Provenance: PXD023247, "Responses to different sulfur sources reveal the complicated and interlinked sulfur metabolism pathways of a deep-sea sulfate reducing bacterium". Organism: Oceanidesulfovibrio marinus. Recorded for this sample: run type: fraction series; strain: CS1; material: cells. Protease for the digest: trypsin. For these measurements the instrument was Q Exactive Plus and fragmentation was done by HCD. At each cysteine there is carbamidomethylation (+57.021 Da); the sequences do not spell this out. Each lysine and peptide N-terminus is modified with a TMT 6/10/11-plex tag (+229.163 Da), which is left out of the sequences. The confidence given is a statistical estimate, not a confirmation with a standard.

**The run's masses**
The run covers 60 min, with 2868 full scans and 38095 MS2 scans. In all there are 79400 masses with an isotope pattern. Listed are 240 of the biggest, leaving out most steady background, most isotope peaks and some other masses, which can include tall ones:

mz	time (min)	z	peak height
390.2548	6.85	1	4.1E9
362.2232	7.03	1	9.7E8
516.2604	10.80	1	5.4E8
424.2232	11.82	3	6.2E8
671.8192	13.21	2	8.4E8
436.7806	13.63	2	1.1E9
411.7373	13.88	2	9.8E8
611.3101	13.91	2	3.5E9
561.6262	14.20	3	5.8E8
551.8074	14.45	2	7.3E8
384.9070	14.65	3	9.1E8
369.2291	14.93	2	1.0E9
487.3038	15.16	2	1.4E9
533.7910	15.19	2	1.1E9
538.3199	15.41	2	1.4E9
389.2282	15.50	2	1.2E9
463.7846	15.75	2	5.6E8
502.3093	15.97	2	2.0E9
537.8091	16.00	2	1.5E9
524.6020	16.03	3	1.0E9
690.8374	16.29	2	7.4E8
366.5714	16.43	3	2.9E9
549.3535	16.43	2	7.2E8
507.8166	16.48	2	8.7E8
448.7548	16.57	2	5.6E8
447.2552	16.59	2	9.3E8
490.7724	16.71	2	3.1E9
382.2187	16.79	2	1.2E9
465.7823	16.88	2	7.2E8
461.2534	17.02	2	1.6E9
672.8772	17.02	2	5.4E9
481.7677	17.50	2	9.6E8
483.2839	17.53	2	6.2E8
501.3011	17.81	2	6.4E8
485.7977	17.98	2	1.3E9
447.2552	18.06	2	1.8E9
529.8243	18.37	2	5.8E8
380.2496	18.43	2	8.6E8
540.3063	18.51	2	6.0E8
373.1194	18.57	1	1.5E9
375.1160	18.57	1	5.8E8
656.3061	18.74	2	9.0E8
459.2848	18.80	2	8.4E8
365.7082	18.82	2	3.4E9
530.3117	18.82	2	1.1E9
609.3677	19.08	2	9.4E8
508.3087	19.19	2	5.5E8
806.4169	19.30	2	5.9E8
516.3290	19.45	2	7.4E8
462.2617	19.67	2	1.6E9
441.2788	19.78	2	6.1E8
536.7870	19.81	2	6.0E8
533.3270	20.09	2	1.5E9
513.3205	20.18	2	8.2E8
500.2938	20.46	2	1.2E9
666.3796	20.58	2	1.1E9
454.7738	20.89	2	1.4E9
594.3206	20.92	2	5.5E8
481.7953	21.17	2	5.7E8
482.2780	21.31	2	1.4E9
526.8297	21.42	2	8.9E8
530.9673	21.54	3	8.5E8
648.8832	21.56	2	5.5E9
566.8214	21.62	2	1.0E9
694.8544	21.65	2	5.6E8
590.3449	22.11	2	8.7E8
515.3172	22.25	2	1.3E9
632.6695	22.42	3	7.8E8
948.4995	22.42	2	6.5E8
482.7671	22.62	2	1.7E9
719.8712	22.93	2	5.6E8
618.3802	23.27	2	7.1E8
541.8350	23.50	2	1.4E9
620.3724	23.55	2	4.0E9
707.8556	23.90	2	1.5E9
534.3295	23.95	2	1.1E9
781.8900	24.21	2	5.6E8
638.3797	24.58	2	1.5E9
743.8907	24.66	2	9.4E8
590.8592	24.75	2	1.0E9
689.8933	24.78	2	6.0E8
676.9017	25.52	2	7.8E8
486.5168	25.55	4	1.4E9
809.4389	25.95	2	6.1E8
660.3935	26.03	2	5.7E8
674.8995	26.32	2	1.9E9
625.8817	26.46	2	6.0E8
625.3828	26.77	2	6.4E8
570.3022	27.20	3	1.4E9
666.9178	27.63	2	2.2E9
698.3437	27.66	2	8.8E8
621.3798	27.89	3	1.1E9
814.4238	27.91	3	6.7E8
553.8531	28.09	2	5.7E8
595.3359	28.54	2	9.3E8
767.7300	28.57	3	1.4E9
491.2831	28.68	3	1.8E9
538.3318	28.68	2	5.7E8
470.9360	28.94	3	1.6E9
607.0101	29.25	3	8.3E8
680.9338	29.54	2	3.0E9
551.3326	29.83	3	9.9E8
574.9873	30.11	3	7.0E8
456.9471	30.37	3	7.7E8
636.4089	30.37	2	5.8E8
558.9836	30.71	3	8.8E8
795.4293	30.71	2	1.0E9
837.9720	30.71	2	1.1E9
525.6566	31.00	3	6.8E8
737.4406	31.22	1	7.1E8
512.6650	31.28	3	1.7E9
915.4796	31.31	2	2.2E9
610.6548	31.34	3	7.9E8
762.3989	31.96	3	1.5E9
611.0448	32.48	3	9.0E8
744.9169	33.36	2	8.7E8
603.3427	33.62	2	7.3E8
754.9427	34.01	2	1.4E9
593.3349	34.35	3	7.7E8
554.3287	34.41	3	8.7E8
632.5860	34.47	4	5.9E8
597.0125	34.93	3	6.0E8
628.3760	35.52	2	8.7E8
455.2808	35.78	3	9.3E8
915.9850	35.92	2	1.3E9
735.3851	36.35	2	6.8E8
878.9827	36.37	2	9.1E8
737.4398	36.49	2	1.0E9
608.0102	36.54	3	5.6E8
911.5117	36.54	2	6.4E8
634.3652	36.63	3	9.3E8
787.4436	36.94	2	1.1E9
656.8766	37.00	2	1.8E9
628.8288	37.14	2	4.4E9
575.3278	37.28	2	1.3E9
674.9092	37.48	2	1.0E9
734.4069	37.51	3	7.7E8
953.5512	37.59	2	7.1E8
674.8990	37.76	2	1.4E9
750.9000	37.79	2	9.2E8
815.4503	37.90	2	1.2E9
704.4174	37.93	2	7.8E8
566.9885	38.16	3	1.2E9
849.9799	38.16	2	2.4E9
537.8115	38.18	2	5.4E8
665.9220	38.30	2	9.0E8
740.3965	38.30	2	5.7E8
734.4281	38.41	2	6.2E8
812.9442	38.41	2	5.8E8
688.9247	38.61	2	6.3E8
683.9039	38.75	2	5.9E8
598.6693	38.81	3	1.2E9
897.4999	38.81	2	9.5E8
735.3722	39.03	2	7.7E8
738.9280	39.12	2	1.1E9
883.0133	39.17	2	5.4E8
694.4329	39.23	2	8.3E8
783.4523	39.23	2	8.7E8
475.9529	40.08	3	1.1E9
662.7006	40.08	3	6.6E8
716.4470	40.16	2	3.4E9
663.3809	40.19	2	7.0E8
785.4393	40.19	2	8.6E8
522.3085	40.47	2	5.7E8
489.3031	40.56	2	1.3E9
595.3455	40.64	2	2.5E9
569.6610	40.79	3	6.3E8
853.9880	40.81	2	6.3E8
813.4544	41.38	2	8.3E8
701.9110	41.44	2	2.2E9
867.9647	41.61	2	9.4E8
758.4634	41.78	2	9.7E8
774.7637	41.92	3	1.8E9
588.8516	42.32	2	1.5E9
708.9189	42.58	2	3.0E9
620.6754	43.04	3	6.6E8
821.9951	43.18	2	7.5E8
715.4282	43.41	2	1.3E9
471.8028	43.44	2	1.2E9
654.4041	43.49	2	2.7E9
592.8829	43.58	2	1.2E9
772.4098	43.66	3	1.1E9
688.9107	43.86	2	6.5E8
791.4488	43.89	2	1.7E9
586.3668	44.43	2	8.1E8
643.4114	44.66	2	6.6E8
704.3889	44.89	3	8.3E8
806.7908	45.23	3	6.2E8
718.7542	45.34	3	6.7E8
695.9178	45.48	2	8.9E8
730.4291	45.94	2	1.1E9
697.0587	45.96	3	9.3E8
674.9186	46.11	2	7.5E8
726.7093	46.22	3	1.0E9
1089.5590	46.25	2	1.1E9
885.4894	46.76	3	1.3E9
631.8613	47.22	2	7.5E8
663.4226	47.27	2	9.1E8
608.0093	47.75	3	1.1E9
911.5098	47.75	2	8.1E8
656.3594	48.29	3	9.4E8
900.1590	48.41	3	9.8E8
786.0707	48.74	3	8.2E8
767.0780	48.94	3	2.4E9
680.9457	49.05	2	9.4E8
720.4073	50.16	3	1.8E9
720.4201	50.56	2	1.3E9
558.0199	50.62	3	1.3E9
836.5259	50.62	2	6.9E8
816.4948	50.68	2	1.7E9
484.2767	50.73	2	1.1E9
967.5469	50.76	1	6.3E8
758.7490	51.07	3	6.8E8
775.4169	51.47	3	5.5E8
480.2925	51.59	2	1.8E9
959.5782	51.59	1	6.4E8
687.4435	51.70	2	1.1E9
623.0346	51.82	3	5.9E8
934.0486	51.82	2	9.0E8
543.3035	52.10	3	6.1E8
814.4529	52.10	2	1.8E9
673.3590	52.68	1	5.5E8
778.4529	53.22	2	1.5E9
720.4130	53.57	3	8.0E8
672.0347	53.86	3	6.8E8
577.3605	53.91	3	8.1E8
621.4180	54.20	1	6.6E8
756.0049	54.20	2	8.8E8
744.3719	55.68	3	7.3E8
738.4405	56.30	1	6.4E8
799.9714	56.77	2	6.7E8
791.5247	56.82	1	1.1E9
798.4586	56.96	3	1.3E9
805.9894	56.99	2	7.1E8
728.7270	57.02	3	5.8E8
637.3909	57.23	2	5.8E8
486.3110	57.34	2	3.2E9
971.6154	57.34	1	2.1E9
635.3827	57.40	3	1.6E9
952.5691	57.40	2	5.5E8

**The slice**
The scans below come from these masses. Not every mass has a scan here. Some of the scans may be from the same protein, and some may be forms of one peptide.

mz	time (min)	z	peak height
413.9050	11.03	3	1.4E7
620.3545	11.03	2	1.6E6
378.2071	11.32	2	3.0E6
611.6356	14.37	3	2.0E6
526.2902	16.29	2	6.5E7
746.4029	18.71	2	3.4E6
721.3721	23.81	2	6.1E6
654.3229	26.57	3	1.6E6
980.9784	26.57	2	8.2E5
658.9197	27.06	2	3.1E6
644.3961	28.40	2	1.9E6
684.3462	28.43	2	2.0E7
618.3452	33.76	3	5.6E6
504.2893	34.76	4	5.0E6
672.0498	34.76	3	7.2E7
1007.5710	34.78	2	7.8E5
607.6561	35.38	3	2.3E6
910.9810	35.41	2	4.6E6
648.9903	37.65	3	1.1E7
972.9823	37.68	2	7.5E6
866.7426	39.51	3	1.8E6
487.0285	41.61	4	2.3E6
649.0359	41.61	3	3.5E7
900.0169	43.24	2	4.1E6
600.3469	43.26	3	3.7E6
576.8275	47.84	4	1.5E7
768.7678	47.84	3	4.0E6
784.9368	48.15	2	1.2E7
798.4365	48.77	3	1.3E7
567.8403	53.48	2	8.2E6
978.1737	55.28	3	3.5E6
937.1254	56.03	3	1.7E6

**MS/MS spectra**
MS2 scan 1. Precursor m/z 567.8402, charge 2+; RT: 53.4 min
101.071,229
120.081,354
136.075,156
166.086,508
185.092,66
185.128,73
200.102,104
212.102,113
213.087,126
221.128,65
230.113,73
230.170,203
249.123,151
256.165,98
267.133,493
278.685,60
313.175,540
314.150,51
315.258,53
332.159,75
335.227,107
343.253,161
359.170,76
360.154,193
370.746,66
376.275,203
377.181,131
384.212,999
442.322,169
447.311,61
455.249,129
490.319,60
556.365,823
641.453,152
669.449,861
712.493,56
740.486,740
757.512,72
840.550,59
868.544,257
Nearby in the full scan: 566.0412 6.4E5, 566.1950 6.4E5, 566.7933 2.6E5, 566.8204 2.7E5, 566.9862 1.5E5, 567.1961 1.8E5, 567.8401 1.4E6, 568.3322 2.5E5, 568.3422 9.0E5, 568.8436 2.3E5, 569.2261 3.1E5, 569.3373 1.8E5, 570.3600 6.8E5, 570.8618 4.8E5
Candidates: {"LVNLAQTF": "99%"}
Identified fragments:
b4: 669.449
b3: 556.365
b5: 740.486
y1: 166.086
y2: 267.133
imm(F): 120.081
b6: 868.544
imm(Q): 101.071
intact tag: 230.170
b2: 442.322
b1: 343.253
a4: 641.453
y2-H2O: 249.123
y3-H2O: 377.181
int QT-H2O: 212.102
int AQ: 200.102
int QT: 230.113
int LA: 185.128
a6: 840.550
a5: 712.493
a1: 315.258

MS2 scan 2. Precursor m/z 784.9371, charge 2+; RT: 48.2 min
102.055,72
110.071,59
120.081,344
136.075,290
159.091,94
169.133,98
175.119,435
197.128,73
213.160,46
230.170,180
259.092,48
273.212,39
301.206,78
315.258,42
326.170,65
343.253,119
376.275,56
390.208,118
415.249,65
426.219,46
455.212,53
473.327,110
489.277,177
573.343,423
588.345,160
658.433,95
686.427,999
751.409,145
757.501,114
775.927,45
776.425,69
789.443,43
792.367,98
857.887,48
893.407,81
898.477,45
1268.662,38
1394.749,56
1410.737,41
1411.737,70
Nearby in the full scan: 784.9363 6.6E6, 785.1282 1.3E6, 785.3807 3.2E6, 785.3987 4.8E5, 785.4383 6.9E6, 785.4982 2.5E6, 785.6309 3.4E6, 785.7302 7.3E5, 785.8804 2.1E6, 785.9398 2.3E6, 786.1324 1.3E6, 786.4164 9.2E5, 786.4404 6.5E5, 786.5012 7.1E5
Candidates: {"ANFGLGLTYLDR": "90%"}
Identified fragments:
y1: 175.119
imm(F): 120.081
imm(Y): 136.075
intact tag: 230.170
b1: 301.206
parent-NH3^2: 776.425
b2: 415.249
b11: 1394.749
parent-H2O^2: 775.927
b6: 789.443
a1: 273.212
y11: 1268.662

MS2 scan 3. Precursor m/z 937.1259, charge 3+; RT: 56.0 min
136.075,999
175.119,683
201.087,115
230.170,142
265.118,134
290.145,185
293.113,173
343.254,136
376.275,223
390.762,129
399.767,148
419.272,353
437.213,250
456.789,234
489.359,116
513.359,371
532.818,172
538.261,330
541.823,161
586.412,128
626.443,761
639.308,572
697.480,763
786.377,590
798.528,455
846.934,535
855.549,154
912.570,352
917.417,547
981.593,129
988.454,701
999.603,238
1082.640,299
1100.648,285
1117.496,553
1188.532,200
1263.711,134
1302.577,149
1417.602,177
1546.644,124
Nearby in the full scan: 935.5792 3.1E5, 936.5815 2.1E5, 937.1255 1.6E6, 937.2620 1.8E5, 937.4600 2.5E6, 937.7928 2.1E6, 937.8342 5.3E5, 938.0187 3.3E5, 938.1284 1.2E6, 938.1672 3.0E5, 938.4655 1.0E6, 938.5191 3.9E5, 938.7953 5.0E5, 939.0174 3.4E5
Candidates: {"IGLIATGGSTYEDNAEAMFTTFDR": "99%"}
Identified fragments:
imm(Y): 136.075
b5: 697.480
b4: 626.443
y8: 988.454
y1: 175.119
y6: 786.377
y5: 639.308
y9: 1117.496
y7: 917.417
b6: 798.528
b3: 513.359
b8: 912.570
y4: 538.261
b10-H2O: 1082.640
b10: 1100.648
y3: 437.213
b9: 999.603
y10: 1188.532
y2: 290.145
y12: 1417.602
int YE: 293.113
b7: 855.549
y11: 1302.577
intact tag: 230.170
b1: 343.254
int TY: 265.118
b11: 1263.711
b9-H2O: 981.593
y13: 1546.644
int AE: 201.087

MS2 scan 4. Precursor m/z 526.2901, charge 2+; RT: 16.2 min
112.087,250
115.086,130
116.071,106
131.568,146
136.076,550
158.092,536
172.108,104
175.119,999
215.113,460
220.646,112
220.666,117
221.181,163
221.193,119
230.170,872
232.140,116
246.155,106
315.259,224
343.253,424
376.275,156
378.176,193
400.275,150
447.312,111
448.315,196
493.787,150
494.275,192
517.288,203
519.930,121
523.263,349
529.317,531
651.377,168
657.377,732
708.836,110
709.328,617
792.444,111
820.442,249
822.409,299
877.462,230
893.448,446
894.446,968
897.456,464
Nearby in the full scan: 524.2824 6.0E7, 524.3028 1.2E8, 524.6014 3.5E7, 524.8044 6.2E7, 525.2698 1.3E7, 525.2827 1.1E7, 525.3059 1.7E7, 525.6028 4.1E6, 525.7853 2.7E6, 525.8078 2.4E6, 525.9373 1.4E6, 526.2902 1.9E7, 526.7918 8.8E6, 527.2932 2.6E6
Candidates: {"LGEQYGR": "99%"}
Identified fragments:
y1: 175.119
intact tag: 230.170
b4: 657.377
y6: 709.328
imm(Y): 136.076
y1-NH3: 158.092
b3: 529.317
y2-NH3: 215.113
b1: 343.253
y4: 523.263
imm(R-NH3): 112.087
b5: 820.442
b6: 877.462
a1: 315.259
parent-H2O^2: 517.288
y3-NH3: 378.176
b2: 400.275
y2: 232.140
a5: 792.444

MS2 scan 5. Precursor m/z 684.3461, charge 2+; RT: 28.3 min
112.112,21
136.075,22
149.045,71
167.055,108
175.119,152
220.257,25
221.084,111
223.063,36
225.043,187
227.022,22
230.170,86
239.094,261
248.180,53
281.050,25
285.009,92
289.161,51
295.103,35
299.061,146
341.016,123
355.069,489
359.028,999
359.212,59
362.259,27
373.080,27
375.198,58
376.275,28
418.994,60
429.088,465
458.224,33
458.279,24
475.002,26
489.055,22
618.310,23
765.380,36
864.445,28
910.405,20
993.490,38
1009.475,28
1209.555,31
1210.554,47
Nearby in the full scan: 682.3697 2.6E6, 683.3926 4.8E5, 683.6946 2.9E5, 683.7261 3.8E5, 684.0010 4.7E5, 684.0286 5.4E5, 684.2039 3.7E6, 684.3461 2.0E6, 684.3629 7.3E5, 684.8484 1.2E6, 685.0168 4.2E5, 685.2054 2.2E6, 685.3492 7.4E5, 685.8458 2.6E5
Candidates: {"EVCFVEAER": "90%"}
Identified fragments:
y1: 175.119
intact tag: 230.170
b1: 359.212
y3: 375.198
b6: 993.490
b4: 765.380
y8: 1009.475
b5: 864.445
b2: 458.279
b3: 618.310
y7: 910.405

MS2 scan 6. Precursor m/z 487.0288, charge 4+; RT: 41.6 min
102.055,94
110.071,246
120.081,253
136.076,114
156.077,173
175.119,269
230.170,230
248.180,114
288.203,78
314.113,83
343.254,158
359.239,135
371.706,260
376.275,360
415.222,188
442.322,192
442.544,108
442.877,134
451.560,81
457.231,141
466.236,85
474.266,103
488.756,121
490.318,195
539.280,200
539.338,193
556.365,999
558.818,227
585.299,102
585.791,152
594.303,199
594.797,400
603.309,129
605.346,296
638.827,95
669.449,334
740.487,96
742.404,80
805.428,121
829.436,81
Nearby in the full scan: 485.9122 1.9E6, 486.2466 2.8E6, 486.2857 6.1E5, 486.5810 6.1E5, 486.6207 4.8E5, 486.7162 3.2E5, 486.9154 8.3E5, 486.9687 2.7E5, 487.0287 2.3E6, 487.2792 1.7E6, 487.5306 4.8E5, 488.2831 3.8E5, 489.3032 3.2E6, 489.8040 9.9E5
Against scan 1, this peptide measures about 810.42 Da heavier. Recurring here: that scan's b1, b2, b3, b4 and b5.
Candidates: {"LVNLAQTFSHDNK": "99%"}
Identified fragments:
b3: 556.365
y8-NH3^2: 594.797
y1: 376.275
b4: 669.449
y3: 605.346
y4^2: 371.706
imm(F): 120.081
imm(H): 110.071
intact tag: 230.170
y7^2: 539.280
y8-H2O^2: 594.303
y2: 490.318
b3-NH3: 539.338
b2: 442.322
y5^2: 415.222
b1: 343.254
y8^2: 603.309
y6^2: 488.756
b5: 740.487
y9^2: 638.827
y5: 829.436
y4: 742.404

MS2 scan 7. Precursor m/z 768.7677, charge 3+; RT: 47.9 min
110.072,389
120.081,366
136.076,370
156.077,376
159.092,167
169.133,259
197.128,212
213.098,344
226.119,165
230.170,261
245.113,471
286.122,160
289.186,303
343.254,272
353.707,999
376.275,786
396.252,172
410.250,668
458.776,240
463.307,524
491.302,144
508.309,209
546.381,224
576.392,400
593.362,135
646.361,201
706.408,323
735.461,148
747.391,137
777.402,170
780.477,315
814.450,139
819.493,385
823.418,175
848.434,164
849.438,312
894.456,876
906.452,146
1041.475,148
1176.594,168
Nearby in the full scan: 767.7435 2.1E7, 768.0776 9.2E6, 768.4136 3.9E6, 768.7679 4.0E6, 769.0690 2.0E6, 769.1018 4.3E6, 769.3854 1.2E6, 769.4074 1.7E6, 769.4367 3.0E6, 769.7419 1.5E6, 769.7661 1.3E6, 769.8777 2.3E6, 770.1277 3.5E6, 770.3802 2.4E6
Candidates: {"LPHEIPVLGVCLGHQVLGH": "99%"}
Identified fragments:
b4^2: 353.707
b5^2: 410.250
imm(H): 110.072
b5: 819.493
y1: 156.077
y2: 213.098
b4: 706.408
b3^2: 289.186
b1: 343.254
intact tag: 230.170
b6^2: 458.776
b7^2: 508.309
y11: 1176.594
y7: 747.391
b9^2: 593.362

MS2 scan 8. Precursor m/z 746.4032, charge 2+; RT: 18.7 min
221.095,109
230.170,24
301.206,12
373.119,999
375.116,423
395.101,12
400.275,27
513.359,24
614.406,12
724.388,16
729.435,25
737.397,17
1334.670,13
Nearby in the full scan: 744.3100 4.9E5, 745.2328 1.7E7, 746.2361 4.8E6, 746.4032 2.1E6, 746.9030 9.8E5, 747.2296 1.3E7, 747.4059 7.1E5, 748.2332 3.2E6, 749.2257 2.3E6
Candidates: {"SQEGVTTLTGGGR": "60%"}
Identified fragments:
intact tag: 230.170
parent-H2O^2: 737.397

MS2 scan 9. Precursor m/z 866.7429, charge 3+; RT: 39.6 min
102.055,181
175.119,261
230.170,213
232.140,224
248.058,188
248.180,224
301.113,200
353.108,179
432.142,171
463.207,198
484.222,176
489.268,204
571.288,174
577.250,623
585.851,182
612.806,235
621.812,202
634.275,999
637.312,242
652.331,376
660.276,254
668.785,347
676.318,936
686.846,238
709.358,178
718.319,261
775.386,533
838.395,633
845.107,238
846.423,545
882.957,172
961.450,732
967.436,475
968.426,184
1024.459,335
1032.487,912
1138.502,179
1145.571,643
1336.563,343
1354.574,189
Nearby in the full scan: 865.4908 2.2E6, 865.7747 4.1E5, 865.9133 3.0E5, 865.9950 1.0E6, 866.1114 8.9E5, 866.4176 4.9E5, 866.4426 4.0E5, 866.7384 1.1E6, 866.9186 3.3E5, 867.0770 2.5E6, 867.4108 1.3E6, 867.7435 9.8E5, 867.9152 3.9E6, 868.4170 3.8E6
Candidates: {"VCYGEEGNESVIADAVVNCAGR": "99%"}
Identified fragments:
y6: 676.318
y10: 1032.487
y9: 961.450
y11: 1145.571
b5: 838.395
y5: 577.250
y8: 846.423
y7: 775.386
b6: 967.436
b3: 652.331
b10-H2O: 1336.563
b7: 1024.459
y1: 175.119
y2: 232.140
intact tag: 230.170
b2: 489.268
int EGN: 301.113
y4: 463.207
b10: 1354.574
imm(E): 102.055
b8: 1138.502
b4: 709.358

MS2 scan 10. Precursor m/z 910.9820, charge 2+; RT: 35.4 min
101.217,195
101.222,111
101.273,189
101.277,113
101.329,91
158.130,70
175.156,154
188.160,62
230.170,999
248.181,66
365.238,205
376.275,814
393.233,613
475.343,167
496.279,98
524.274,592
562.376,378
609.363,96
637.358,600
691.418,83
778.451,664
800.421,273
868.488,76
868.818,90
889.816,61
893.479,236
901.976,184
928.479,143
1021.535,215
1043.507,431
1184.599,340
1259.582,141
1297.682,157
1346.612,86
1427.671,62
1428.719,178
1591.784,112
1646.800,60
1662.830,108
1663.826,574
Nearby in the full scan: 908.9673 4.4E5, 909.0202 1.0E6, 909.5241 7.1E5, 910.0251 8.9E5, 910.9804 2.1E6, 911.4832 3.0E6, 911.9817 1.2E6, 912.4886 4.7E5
Candidates: {"YMLYQDSESVK": "99%"}
Identified fragments:
intact tag: 230.170
y1: 376.275
y5: 778.451
b1: 393.233
b3: 637.358
b2: 524.274
b6: 1043.507
y3: 562.376
y8: 1184.599
b4: 800.421
y6: 893.479
y7: 1021.535
a1: 365.238
parent-H2O^2: 901.976
y10: 1428.719
y2: 475.343
y9: 1297.682
b5: 928.479
b8: 1259.582
a2: 496.279
a3: 609.363
b9: 1346.612
y4: 691.418
b10-H2O: 1427.671

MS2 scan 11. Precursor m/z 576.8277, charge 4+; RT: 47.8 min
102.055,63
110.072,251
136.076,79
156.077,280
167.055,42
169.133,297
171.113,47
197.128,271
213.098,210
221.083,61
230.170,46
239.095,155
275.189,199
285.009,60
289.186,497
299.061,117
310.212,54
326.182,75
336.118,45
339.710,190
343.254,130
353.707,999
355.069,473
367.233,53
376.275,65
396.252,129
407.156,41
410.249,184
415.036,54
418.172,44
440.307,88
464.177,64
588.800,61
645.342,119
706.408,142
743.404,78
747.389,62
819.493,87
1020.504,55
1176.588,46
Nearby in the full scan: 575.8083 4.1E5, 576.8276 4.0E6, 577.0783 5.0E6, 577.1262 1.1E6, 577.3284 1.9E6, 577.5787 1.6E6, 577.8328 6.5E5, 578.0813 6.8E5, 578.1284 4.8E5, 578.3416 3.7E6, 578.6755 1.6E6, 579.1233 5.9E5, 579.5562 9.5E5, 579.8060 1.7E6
Same neutral mass as scan 7, in a different charge state and at about the same time. Shared peaks include that scan's b4, b4^2, b5, b5^2, y1, y2, y7 and y11.
Candidates: {"LPHEIPVLGVCLGHQVLGH": "99%"}
Identified fragments:
b4^2: 353.707
b3^2: 289.186
int PV-CO: 169.133
y1: 156.077
int PV: 197.128
imm(H): 110.072
y2: 213.098
b5^2: 410.249
b4: 706.408
b1: 343.254
y12^2: 645.342
b2: 440.307
b5: 819.493
y14^2: 743.404
y3: 326.182
imm(E): 102.055
y7: 747.389
y11^2: 588.800
y9: 1020.504
int IPV: 310.212
int PVLG: 367.233
int LG: 171.113
y11: 1176.588
intact tag: 230.170

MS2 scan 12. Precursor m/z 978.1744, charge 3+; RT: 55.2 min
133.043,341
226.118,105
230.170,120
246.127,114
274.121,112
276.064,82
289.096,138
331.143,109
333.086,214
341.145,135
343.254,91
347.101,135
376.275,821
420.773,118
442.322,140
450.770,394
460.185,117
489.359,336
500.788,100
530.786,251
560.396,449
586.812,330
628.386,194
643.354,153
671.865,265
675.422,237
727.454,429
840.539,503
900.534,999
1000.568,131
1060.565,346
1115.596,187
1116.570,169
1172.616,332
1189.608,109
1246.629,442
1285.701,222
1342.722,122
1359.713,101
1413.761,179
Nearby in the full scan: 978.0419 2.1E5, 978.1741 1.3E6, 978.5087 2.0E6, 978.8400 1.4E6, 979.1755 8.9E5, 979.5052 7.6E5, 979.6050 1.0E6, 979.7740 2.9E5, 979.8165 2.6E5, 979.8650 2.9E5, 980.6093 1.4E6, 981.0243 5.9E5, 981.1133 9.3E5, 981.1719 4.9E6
Candidates: {"LVGEVLCDGLGACLGECPQDALK": "99%"}
Identified fragments:
y6: 900.534
y1: 376.275
b6: 840.539
y3: 560.396
y9: 1246.629
b5: 727.454
y6^2: 450.770
y7: 1060.565
imm(C(cam)): 133.043
y2: 489.359
b9: 1172.616
y7^2: 530.786
y4: 675.422
b10: 1285.701
int CDG: 333.086
b4: 628.386
b8: 1115.596
b12: 1413.761
b2: 442.322
int GAC: 289.096
int GEC: 347.101
int PQD: 341.145
b7: 1000.568
b11: 1342.722
intact tag: 230.170
int CLGE: 460.185
int LC-CO: 246.127
int LC: 274.121
int CLG: 331.143
y8: 1189.608
int PQ: 226.118
y10: 1359.713
b1: 343.254
int CD: 276.064

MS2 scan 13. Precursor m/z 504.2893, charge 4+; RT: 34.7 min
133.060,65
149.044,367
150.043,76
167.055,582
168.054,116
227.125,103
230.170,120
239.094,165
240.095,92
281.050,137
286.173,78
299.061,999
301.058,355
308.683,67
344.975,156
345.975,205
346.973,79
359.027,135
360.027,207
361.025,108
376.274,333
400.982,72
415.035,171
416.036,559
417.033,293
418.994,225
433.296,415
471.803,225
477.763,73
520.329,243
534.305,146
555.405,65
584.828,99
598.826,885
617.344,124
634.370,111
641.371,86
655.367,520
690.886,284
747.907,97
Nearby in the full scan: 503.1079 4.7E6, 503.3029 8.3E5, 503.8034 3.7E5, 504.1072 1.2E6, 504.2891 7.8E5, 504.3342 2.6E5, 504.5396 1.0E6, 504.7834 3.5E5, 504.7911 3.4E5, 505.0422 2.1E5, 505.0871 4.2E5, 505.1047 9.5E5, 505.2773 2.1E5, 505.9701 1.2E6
Candidates: {"NDRPEILELANSGK": "99%"}
Identified fragments:
b8^2: 598.826
b9^2: 655.367
y2: 433.296
y1: 376.274
b10^2: 690.886
y3: 520.329
b7^2: 534.305
y4-NH3: 617.344
intact tag: 230.170
y4: 634.370
b11^2: 747.907
b6^2: 477.763
y4-H2O^2: 308.683

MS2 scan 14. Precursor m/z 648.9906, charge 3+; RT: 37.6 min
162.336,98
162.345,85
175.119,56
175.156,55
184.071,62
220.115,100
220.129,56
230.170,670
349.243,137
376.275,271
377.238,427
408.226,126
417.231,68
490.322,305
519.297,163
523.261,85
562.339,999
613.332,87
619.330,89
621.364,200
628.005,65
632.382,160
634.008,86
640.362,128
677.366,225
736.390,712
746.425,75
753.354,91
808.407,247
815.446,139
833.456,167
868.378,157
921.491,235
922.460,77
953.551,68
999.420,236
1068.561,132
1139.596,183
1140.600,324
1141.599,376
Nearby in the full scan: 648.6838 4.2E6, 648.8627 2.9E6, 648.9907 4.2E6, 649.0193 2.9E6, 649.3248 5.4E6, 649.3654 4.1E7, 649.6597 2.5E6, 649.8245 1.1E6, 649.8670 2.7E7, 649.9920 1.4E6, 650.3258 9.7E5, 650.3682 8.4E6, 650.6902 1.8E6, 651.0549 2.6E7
Candidates: {"TSTINSIMDETYNAR": "99%"}
Identified fragments:
intact tag: 230.170
y8: 999.420
b6: 833.456
b3: 519.297
b4: 632.382
y7: 868.378
b6-H2O: 815.446
y6: 753.354
y4: 523.261
b5: 746.425
y1: 175.119
Another precursor seems to contribute: FLMDGEK, 2+, precursor 649.37. Ions: y1 376.275, b2 490.322, y3 562.339, b3 621.364, y4 677.366, b4 736.390, y5 808.407, y6 921.491, b6 922.460

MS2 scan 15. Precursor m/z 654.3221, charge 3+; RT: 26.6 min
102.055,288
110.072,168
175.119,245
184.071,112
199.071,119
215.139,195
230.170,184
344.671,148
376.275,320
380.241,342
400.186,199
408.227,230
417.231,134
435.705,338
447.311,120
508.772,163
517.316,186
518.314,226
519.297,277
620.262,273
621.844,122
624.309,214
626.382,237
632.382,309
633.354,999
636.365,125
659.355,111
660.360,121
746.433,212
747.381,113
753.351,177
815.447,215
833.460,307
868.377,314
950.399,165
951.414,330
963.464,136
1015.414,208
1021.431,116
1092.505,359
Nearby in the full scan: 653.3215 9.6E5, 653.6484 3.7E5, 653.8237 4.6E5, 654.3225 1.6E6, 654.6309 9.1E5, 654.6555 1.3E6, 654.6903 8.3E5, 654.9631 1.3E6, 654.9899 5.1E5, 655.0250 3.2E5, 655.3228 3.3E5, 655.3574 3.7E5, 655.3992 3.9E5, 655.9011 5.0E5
Relative to scan 14, the neutral mass is about 15.99 Da heavier. Recurring here: scan 14's b3, b4, b6, y1, y6 and y7. Moved by the same mass: that scan's y8 to 1015.414.
Candidates: {"TSTINSIM[Oxidation]DETYNAR": "99%"}
Identified fragments:
y8-CH4SO: 951.414
y7: 868.377
b4: 632.382
b6: 833.460
imm(E): 102.055
b3: 519.297
y1: 175.119
b6-H2O: 815.447
y5: 624.309
y8: 1015.414
intact tag: 230.170
y6: 753.351

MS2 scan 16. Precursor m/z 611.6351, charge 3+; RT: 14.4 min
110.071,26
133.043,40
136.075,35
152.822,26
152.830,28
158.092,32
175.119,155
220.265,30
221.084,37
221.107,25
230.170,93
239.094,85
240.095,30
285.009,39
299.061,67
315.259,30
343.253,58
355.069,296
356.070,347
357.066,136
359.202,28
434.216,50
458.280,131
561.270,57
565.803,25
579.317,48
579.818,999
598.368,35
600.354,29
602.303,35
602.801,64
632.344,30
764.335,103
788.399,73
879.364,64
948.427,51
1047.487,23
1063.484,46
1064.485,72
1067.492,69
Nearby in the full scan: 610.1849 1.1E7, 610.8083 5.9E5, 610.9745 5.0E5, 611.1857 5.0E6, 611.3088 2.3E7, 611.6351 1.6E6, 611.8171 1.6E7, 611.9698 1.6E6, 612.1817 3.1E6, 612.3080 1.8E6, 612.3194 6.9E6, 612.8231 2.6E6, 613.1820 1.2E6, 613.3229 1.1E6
Candidates: {"AGELYAQCQSHPSR": "60%"}
Identified fragments:
y1: 175.119
intact tag: 230.170
imm(C(cam)): 133.043
imm(Y): 136.075
y1-NH3: 158.092
b4: 600.354
y3: 359.202
imm(H): 110.071
Another precursor seems to contribute: IDNSECVR, 2+, precursor 611.31. Ions: y3 434.216, b2 458.280, y6 764.335, b5 788.399, y7 879.364, b6 948.427

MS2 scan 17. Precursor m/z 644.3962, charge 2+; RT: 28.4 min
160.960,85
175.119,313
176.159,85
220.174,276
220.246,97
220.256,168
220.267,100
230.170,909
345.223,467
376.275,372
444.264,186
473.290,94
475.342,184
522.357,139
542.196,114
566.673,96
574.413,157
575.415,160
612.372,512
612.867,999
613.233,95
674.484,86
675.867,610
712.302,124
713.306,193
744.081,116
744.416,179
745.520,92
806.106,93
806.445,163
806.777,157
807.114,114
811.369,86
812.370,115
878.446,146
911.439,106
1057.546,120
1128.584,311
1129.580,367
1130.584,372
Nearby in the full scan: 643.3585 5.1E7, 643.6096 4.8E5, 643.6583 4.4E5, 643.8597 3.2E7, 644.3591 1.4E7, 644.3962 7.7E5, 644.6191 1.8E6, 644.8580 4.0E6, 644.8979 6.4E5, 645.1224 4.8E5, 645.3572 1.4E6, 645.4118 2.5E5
Candidates: {"AVAIACPK": "60%"}
Identified fragments:
intact tag: 230.170
y1: 376.275

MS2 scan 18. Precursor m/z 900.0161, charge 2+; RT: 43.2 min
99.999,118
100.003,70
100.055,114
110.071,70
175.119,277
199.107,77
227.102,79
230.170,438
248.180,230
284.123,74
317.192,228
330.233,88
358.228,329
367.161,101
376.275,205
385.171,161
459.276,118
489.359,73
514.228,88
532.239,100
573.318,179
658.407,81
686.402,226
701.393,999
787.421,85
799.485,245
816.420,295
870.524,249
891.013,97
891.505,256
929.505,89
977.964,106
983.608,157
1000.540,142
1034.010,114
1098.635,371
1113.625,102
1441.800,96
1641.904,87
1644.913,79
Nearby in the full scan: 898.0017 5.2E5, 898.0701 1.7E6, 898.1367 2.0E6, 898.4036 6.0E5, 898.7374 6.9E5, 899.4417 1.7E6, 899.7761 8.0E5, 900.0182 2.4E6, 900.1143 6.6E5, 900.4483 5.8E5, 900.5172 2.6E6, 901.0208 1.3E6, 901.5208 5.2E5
Candidates: {"QTDLLALNAAIEAAR": "90%"}
Identified fragments:
y7: 701.393
intact tag: 230.170
b8: 1098.635
b1: 358.228
y1: 175.119
parent-NH3^2: 891.505
y3: 317.192
b2: 459.276
parent-H2O^2: 891.013
y14: 1441.800
a1: 330.233

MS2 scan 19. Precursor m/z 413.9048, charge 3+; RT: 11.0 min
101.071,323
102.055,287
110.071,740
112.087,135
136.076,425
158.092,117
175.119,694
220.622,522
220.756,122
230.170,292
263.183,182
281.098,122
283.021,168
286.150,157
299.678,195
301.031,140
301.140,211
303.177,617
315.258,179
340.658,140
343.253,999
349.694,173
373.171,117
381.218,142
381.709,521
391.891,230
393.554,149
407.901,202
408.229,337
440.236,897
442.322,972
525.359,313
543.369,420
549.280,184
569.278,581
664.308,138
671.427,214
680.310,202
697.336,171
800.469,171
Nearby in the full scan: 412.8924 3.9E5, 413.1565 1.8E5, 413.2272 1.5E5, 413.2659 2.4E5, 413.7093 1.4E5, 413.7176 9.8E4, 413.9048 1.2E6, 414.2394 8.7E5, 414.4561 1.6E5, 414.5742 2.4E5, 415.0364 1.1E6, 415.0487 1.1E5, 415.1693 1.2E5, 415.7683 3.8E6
Candidates: {"LVTQEHQR": "99%"}
Identified fragments:
b1: 343.253
b2: 442.322
y3: 440.236
imm(H): 110.071
y1: 175.119
y2: 303.177
y4: 569.278
y3^2: 220.622
b3: 543.369
parent-NH3^3: 408.229
imm(Q): 101.071
b3-H2O: 525.359
intact tag: 230.170
imm(E): 102.055
b4: 671.427
parent-H2O^3: 407.901
y5-NH3: 680.310
a1: 315.258
b5: 800.469
y5: 697.336
y2-NH3: 286.150
y5-NH3^2: 340.658
imm(R-NH3): 112.087
y1-NH3: 158.092

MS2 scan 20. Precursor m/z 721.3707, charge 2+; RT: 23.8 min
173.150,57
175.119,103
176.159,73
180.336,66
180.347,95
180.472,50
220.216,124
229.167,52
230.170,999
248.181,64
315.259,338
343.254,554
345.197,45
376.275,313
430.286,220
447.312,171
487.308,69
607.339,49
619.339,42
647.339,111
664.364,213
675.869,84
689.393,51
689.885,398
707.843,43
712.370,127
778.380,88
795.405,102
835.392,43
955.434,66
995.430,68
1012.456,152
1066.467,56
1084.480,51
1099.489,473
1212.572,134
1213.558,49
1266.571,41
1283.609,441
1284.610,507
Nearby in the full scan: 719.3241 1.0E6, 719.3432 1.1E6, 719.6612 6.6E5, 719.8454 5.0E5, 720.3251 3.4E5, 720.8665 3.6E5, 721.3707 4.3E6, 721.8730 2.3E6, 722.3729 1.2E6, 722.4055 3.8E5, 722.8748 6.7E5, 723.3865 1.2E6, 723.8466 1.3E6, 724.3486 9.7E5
Candidates: {"ISGCMGCAK": "99%"}
Identified fragments:
intact tag: 230.170
b1: 343.254
y8: 1099.489
a1: 315.259
y1: 376.275
b2: 430.286
y4: 664.364
y2: 447.312
y7: 1012.456
parent-H2O^2: 712.370
b4: 647.339
y5: 795.405
b5: 778.380
b3: 487.308
b7: 995.430
y6: 955.434
b8: 1066.467
y3: 607.339
b6: 835.392
a4: 619.339

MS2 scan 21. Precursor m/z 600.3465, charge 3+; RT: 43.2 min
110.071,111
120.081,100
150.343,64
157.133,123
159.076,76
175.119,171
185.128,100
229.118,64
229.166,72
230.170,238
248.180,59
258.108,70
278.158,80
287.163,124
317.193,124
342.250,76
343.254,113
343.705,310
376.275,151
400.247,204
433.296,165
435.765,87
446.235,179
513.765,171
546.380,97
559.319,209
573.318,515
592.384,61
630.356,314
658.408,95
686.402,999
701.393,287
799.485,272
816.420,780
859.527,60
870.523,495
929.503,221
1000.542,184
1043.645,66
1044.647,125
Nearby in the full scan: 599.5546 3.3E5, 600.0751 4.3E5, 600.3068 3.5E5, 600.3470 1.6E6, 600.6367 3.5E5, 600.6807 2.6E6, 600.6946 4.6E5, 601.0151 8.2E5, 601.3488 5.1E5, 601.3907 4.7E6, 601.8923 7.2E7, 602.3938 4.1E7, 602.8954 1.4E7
Same neutral mass as scan 18, in a different charge state and at about the same time. The peaks in common include scan 18's y1, y3 and y7.
Candidates: {"QTDLLALNAAIEAAR": "90%"}
Identified fragments:
y6: 630.356
y7: 701.393
intact tag: 230.170
y5: 559.319
y4: 446.235
y1: 175.119
y3: 317.193

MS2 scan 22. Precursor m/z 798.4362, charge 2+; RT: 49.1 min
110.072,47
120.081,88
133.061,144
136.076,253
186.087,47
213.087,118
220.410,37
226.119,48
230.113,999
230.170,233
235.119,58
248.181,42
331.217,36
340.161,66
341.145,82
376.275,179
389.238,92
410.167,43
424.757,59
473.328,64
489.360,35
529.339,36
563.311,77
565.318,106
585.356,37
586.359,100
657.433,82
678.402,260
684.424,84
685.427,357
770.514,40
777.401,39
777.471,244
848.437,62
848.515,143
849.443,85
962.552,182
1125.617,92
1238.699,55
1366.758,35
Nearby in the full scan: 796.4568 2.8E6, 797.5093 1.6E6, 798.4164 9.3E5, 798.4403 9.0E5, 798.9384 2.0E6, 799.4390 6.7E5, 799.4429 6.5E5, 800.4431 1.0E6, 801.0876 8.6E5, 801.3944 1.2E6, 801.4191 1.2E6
Candidates: {"TYALVANYLQPN": "99%"}
Identified fragments:
y2: 230.113
b4: 678.402
imm(Y): 136.076
b5: 777.471
intact tag: 230.170
b7: 962.552
y1: 133.061
b6: 848.515
y2-NH3: 213.087
b3: 565.318
b8: 1125.617
y3-NH3: 341.145
y3-H2O: 340.161
b9: 1238.699
int QP: 226.119
int AN: 186.087
b1: 331.217
b10: 1366.758

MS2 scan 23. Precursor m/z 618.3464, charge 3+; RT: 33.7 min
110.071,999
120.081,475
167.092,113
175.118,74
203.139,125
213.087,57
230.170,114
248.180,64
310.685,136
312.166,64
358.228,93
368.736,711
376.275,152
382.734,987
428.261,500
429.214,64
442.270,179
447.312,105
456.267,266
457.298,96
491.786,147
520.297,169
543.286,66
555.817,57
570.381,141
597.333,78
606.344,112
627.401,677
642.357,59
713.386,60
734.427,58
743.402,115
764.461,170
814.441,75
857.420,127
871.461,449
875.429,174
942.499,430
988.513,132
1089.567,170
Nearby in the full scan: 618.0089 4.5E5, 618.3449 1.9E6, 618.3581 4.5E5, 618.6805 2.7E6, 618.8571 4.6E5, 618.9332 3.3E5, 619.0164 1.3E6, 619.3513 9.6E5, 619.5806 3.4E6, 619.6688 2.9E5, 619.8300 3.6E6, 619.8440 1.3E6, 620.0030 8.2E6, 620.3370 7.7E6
Candidates: {"QVLGHFAGATVDVGPR": "99%"}
Identified fragments:
imm(H): 110.071
b5^2: 382.734
b4: 627.401
y4: 428.261
imm(F): 120.081
y9: 871.461
y10: 942.499
b6^2: 456.267
y11: 1089.567
b5: 764.461
b8^2: 520.297
b7^2: 491.786
b3: 570.381
y7: 743.402
intact tag: 230.170
b10^2: 606.344
b2: 457.298
b1: 358.228
b10-H2O^2: 597.333
y8: 814.441
y1: 175.118
y5: 543.286
y3-NH3: 312.166
b12^2: 713.386
y6: 642.357
b9^2: 555.817

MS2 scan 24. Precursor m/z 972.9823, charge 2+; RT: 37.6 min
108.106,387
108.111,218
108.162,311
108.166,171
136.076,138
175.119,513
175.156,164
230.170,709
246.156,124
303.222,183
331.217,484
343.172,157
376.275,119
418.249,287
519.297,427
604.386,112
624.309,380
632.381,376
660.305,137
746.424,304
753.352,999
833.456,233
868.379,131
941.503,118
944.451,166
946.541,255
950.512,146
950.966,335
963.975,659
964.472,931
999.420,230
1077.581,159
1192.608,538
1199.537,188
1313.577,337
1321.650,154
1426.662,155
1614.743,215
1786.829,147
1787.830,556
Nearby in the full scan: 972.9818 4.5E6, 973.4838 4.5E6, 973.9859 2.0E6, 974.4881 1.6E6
Same neutral mass as scan 14, in a different charge state and at about the same time. The peaks in common include scan 14's b3, b4, b5, b6, y1, y6, y7 and y8.
Candidates: {"TSTINSIMDETYNAR": "99%"}
Identified fragments:
y6: 753.352
parent-NH3^2: 964.472
intact tag: 230.170
parent-H2O^2: 963.975
b9: 1192.608
y1: 175.119
b1: 331.217
b3: 519.297
y5: 624.309
b4: 632.381
y11: 1313.577
b5: 746.424
b2: 418.249
b7: 946.541
b6: 833.456
y8: 999.420
y14: 1614.743
y10: 1199.537
a1: 303.222
b8: 1077.581
y3-NH3: 343.172
y12: 1426.662
b10: 1321.650
imm(Y): 136.076
y7: 868.379
y2: 246.156
a4: 604.386

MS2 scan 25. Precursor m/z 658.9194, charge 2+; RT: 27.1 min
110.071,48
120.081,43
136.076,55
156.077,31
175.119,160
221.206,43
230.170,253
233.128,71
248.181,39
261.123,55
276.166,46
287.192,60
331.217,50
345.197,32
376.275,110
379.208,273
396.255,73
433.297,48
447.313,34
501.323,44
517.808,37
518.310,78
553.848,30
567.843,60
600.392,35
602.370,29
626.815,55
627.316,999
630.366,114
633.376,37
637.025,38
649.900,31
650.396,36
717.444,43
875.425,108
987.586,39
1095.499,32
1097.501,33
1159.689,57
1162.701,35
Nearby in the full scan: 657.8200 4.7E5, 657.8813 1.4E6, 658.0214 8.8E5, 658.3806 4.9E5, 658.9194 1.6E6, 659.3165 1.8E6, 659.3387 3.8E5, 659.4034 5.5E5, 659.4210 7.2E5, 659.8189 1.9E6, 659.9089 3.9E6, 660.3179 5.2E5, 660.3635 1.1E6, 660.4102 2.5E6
Candidates: {"GLTVAQAAK": "75%"}
Identified fragments:
intact tag: 230.170
y1: 376.275
b1: 287.192
b3: 501.323
y5: 717.444
b4: 600.392
y2: 447.313

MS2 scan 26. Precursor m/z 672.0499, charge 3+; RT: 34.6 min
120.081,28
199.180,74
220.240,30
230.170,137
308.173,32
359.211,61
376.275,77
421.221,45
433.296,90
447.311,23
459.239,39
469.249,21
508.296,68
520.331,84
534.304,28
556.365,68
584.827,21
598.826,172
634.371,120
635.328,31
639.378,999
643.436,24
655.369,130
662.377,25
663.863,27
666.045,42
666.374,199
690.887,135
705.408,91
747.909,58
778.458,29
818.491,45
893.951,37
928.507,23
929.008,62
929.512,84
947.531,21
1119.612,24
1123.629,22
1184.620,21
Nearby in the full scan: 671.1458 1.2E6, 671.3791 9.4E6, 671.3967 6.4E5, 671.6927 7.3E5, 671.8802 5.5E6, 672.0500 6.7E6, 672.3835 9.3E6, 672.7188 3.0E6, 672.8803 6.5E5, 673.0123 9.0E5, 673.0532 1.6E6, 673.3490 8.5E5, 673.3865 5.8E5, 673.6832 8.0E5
Same neutral mass as scan 13, at another charge and at about the same time. Shared peaks include that scan's b8^2, b9^2, b10^2, b11^2, y1, y2, y3 and y4.
Candidates: {"NDRPEILELANSGK": "99%"}
Identified fragments:
parent-NH3^3: 666.374
b8^2: 598.826
intact tag: 230.170
b10^2: 690.887
b9^2: 655.369
y4: 634.371
y5: 705.408
y2: 433.296
y3: 520.331
y1: 376.275
b11^2: 747.909
b5^2: 421.221
y6: 818.491
parent-H2O^3: 666.045
b2: 459.239
b3^2: 308.173
y12^2: 778.458
b7^2: 534.304
b6-NH3^2: 469.249
y7: 947.531

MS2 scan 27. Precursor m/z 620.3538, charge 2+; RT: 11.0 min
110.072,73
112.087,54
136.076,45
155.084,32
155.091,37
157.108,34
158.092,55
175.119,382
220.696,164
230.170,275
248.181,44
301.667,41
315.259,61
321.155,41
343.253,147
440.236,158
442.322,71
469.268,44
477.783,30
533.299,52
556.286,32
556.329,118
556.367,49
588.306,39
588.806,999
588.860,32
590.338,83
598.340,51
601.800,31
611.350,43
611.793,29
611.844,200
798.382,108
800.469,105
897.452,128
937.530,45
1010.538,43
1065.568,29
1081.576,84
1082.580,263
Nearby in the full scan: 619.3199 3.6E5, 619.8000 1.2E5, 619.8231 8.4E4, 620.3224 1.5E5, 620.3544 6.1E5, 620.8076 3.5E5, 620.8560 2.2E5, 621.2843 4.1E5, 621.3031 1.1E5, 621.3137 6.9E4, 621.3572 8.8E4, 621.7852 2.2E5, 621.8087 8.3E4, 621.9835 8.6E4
Same neutral mass as scan 19, at another charge and at about the same time. The peaks in common include scan 19's b1, b2, b5, y1 and y3.
Candidates: {"LVTQEHQR": "99%"}
Identified fragments:
y1: 175.119
intact tag: 230.170
parent-NH3^2: 611.844
y3: 440.236
b1: 343.253
y7: 897.452
y6: 798.382
b5: 800.469
imm(H): 110.072
b2: 442.322
a1: 315.259
y1-NH3: 158.092
imm(R-NH3): 112.087
b7^2: 533.299
b6: 937.530
b6^2: 469.268
parent-H2O^2: 611.350
y1-H2O: 157.108

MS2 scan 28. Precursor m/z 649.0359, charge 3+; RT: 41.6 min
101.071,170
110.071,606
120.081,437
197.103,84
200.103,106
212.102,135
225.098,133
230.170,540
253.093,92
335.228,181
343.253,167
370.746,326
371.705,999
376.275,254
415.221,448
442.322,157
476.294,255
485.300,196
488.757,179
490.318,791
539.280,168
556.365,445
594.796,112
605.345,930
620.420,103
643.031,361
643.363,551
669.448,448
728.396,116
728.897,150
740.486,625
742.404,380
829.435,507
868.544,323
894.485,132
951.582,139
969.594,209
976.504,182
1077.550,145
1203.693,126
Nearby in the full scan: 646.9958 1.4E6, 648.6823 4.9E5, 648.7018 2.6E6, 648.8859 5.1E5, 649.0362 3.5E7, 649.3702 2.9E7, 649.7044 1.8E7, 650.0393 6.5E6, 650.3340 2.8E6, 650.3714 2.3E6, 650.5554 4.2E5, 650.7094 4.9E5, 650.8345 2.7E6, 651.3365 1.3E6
Same neutral mass as scan 6, in a different charge state and at about the same time. The peaks in common include scan 6's y2, y3, y4, y4^2, y5, y5^2, y6^2 and y7^2.
Candidates: {"LVNLAQTFSHDNK": "99%"}
Identified fragments:
y4^2: 371.705
y3: 605.345
y2: 490.318
b5: 740.486
imm(H): 110.071
parent-NH3^3: 643.363
intact tag: 230.170
y5: 829.435
y5^2: 415.221
b4: 669.448
b3: 556.365
imm(F): 120.081
y4: 742.404
parent-H2O^3: 643.031
b6: 868.544
y1: 376.275
b7: 969.594
y6: 976.504
y6^2: 488.757
imm(Q): 101.071
y7^2: 539.280
b1: 343.253
b2: 442.322
b11^2 iso1: 728.897
y7: 1077.550
b7-H2O: 951.582
int SH: 225.098
b9: 1203.693
b11^2: 728.396
y8-NH3^2: 594.796
int AQ: 200.103
int HD: 253.093
int SH-CO: 197.103

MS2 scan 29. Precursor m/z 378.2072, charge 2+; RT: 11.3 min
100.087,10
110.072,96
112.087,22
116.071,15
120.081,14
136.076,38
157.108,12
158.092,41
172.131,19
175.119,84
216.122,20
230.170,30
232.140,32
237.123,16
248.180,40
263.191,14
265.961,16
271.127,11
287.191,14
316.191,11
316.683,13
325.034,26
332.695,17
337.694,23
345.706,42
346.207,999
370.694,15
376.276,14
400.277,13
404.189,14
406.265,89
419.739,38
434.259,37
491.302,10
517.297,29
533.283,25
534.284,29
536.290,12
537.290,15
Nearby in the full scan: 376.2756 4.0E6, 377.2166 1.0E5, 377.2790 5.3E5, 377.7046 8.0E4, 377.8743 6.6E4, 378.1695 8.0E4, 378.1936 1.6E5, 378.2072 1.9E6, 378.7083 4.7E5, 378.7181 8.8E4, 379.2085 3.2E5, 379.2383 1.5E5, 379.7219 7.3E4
Candidates: no peptide assigned

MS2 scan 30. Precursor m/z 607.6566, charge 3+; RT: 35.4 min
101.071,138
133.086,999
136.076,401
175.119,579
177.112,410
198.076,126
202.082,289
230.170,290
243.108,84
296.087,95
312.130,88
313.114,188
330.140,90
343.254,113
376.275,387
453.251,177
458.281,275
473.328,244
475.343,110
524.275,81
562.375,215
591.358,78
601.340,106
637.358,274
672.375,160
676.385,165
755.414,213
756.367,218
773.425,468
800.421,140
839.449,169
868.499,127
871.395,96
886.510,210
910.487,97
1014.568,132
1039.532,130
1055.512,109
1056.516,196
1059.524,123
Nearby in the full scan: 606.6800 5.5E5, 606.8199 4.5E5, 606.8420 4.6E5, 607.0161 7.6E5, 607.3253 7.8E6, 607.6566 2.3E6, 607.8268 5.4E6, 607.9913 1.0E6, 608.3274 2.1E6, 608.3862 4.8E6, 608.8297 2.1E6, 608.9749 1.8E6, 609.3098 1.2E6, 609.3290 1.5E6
Same neutral mass as scan 10, at another charge and at about the same time. Recurring here: that scan's b2, b3, b4, y1, y2 and y3.
Candidates: {"YMLYQDSESVK": "99%"}
Identified fragments:
imm(Y): 136.076
y1: 376.275
intact tag: 230.170
b3: 637.358
y3: 562.375
b4: 800.421
imm(Q): 101.071
y2: 475.343
b2: 524.275

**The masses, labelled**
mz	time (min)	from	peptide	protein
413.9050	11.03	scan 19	LVTQEHQR	HAMP domain-containing protein (A0ABX6NGG2)
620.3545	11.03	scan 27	LVTQEHQR	HAMP domain-containing protein (A0ABX6NGG2)
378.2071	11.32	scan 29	unassigned	-
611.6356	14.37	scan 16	AGELYAQCQSHPSR (uncertain)	Flavodoxin family protein (A0ABX6NCJ3), if the peptide is right
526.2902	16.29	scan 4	LGEQYGR	NAD(P)/FAD-dependent oxidoreductase (A0ABX6NHF3)
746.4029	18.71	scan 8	SQEGVTTLTGGGR (uncertain)	NAD(P)/FAD-dependent oxidoreductase (A0ABX6NHF3), if the peptide is right
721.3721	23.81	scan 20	ISGCMGCAK	Flavodoxin family protein (A0ABX6NCJ3)
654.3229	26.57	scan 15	TSTINSIM[Oxidation]DETYNAR	HAMP domain-containing protein (A0ABX6NGG2)
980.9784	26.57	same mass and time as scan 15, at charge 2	TSTINSIM[Oxidation]DETYNAR	HAMP domain-containing protein (A0ABX6NGG2)
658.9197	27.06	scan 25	GLTVAQAAK (uncertain)	NAD(P)/FAD-dependent oxidoreductase (A0ABX6NHF3), if the peptide is right
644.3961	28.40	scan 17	AVAIACPK (uncertain)	4Fe-4S ferredoxin (A0ABX6NM54), if the peptide is right
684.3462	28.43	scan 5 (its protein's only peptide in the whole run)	EVCFVEAER	Helix-turn-helix transcriptional regulator (A0A6P1ZAT6) (rests on one peptide)
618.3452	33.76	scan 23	QVLGHFAGATVDVGPR	Aminodeoxychorismate/anthranilate synthase component II (A0A6P1ZJX3)
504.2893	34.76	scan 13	NDRPEILELANSGK	Aminodeoxychorismate/anthranilate synthase component II (A0A6P1ZJX3)
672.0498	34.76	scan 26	NDRPEILELANSGK	Aminodeoxychorismate/anthranilate synthase component II (A0A6P1ZJX3)
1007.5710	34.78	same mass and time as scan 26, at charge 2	NDRPEILELANSGK	Aminodeoxychorismate/anthranilate synthase component II (A0A6P1ZJX3)
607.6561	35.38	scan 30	YMLYQDSESVK	HAMP domain-containing protein (A0ABX6NGG2)
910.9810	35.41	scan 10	YMLYQDSESVK	HAMP domain-containing protein (A0ABX6NGG2)
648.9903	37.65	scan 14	TSTINSIMDETYNAR	HAMP domain-containing protein (A0ABX6NGG2)
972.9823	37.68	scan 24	TSTINSIMDETYNAR	HAMP domain-containing protein (A0ABX6NGG2)
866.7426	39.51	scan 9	VCYGEEGNESVIADAVVNCAGR	NAD(P)/FAD-dependent oxidoreductase (A0ABX6NHF3)
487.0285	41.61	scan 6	LVNLAQTFSHDNK	Tetratricopeptide repeat protein (A0ABX6NEQ6)
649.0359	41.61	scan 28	LVNLAQTFSHDNK	Tetratricopeptide repeat protein (A0ABX6NEQ6)
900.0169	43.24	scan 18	QTDLLALNAAIEAAR	HAMP domain-containing protein (A0ABX6NGG2)
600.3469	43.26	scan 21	QTDLLALNAAIEAAR	HAMP domain-containing protein (A0ABX6NGG2)
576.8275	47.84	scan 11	LPHEIPVLGVCLGHQVLGH	Aminodeoxychorismate/anthranilate synthase component II (A0A6P1ZJX3)
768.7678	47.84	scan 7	LPHEIPVLGVCLGHQVLGH	Aminodeoxychorismate/anthranilate synthase component II (A0A6P1ZJX3)
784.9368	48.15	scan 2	ANFGLGLTYLDR	Tetratricopeptide repeat protein (A0ABX6NEQ6)
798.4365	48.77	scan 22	TYALVANYLQPN	Flavodoxin family protein (A0ABX6NCJ3)
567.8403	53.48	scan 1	LVNLAQTF	Tetratricopeptide repeat protein (A0ABX6NEQ6)
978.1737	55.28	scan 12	LVGEVLCDGLGACLGECPQDALK	4Fe-4S ferredoxin (A0ABX6NM54)
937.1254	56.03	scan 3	IGLIATGGSTYEDNAEAMFTTFDR	Flavodoxin family protein (A0ABX6NCJ3)

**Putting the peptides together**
- Scans 1, 2, 6 and 28: 3 peptides of Tetratricopeptide repeat protein (E8L03_09175, A0ABX6NEQ6). These scans cover residues 128-139 and 152-164 of its 249 residues.
- Scans 3, 20 and 22: 3 peptides of Flavodoxin family protein (E8L03_04890, A0ABX6NCJ3). These scans cover residues 44-52, 103-114 and 124-147 of its 188 residues. Scan 16 may belong here too.
- Scans 4 and 9: 2 peptides of NAD(P)/FAD-dependent oxidoreductase (E8L03_08890, A0ABX6NHF3). These scans cover residues 266-287 and 407-413 of its 475 residues. Scans 8 and 25 may belong here too.
- Scans 7, 11, 13, 23 and 26: 3 peptides of Aminodeoxychorismate/anthranilate synthase component II (DQK91_05020, A0A6P1ZJX3). These scans cover residues 31-44 and 70-99 of its 190 residues.
- Scans 10, 14, 15, 18, 19, 21, 24, 27 and 30: 4 peptides of HAMP domain-containing protein (E8L03_12590, A0ABX6NGG2). These scans cover residues 43-57, 63-73, 147-154 and 507-521 of its 704 residues.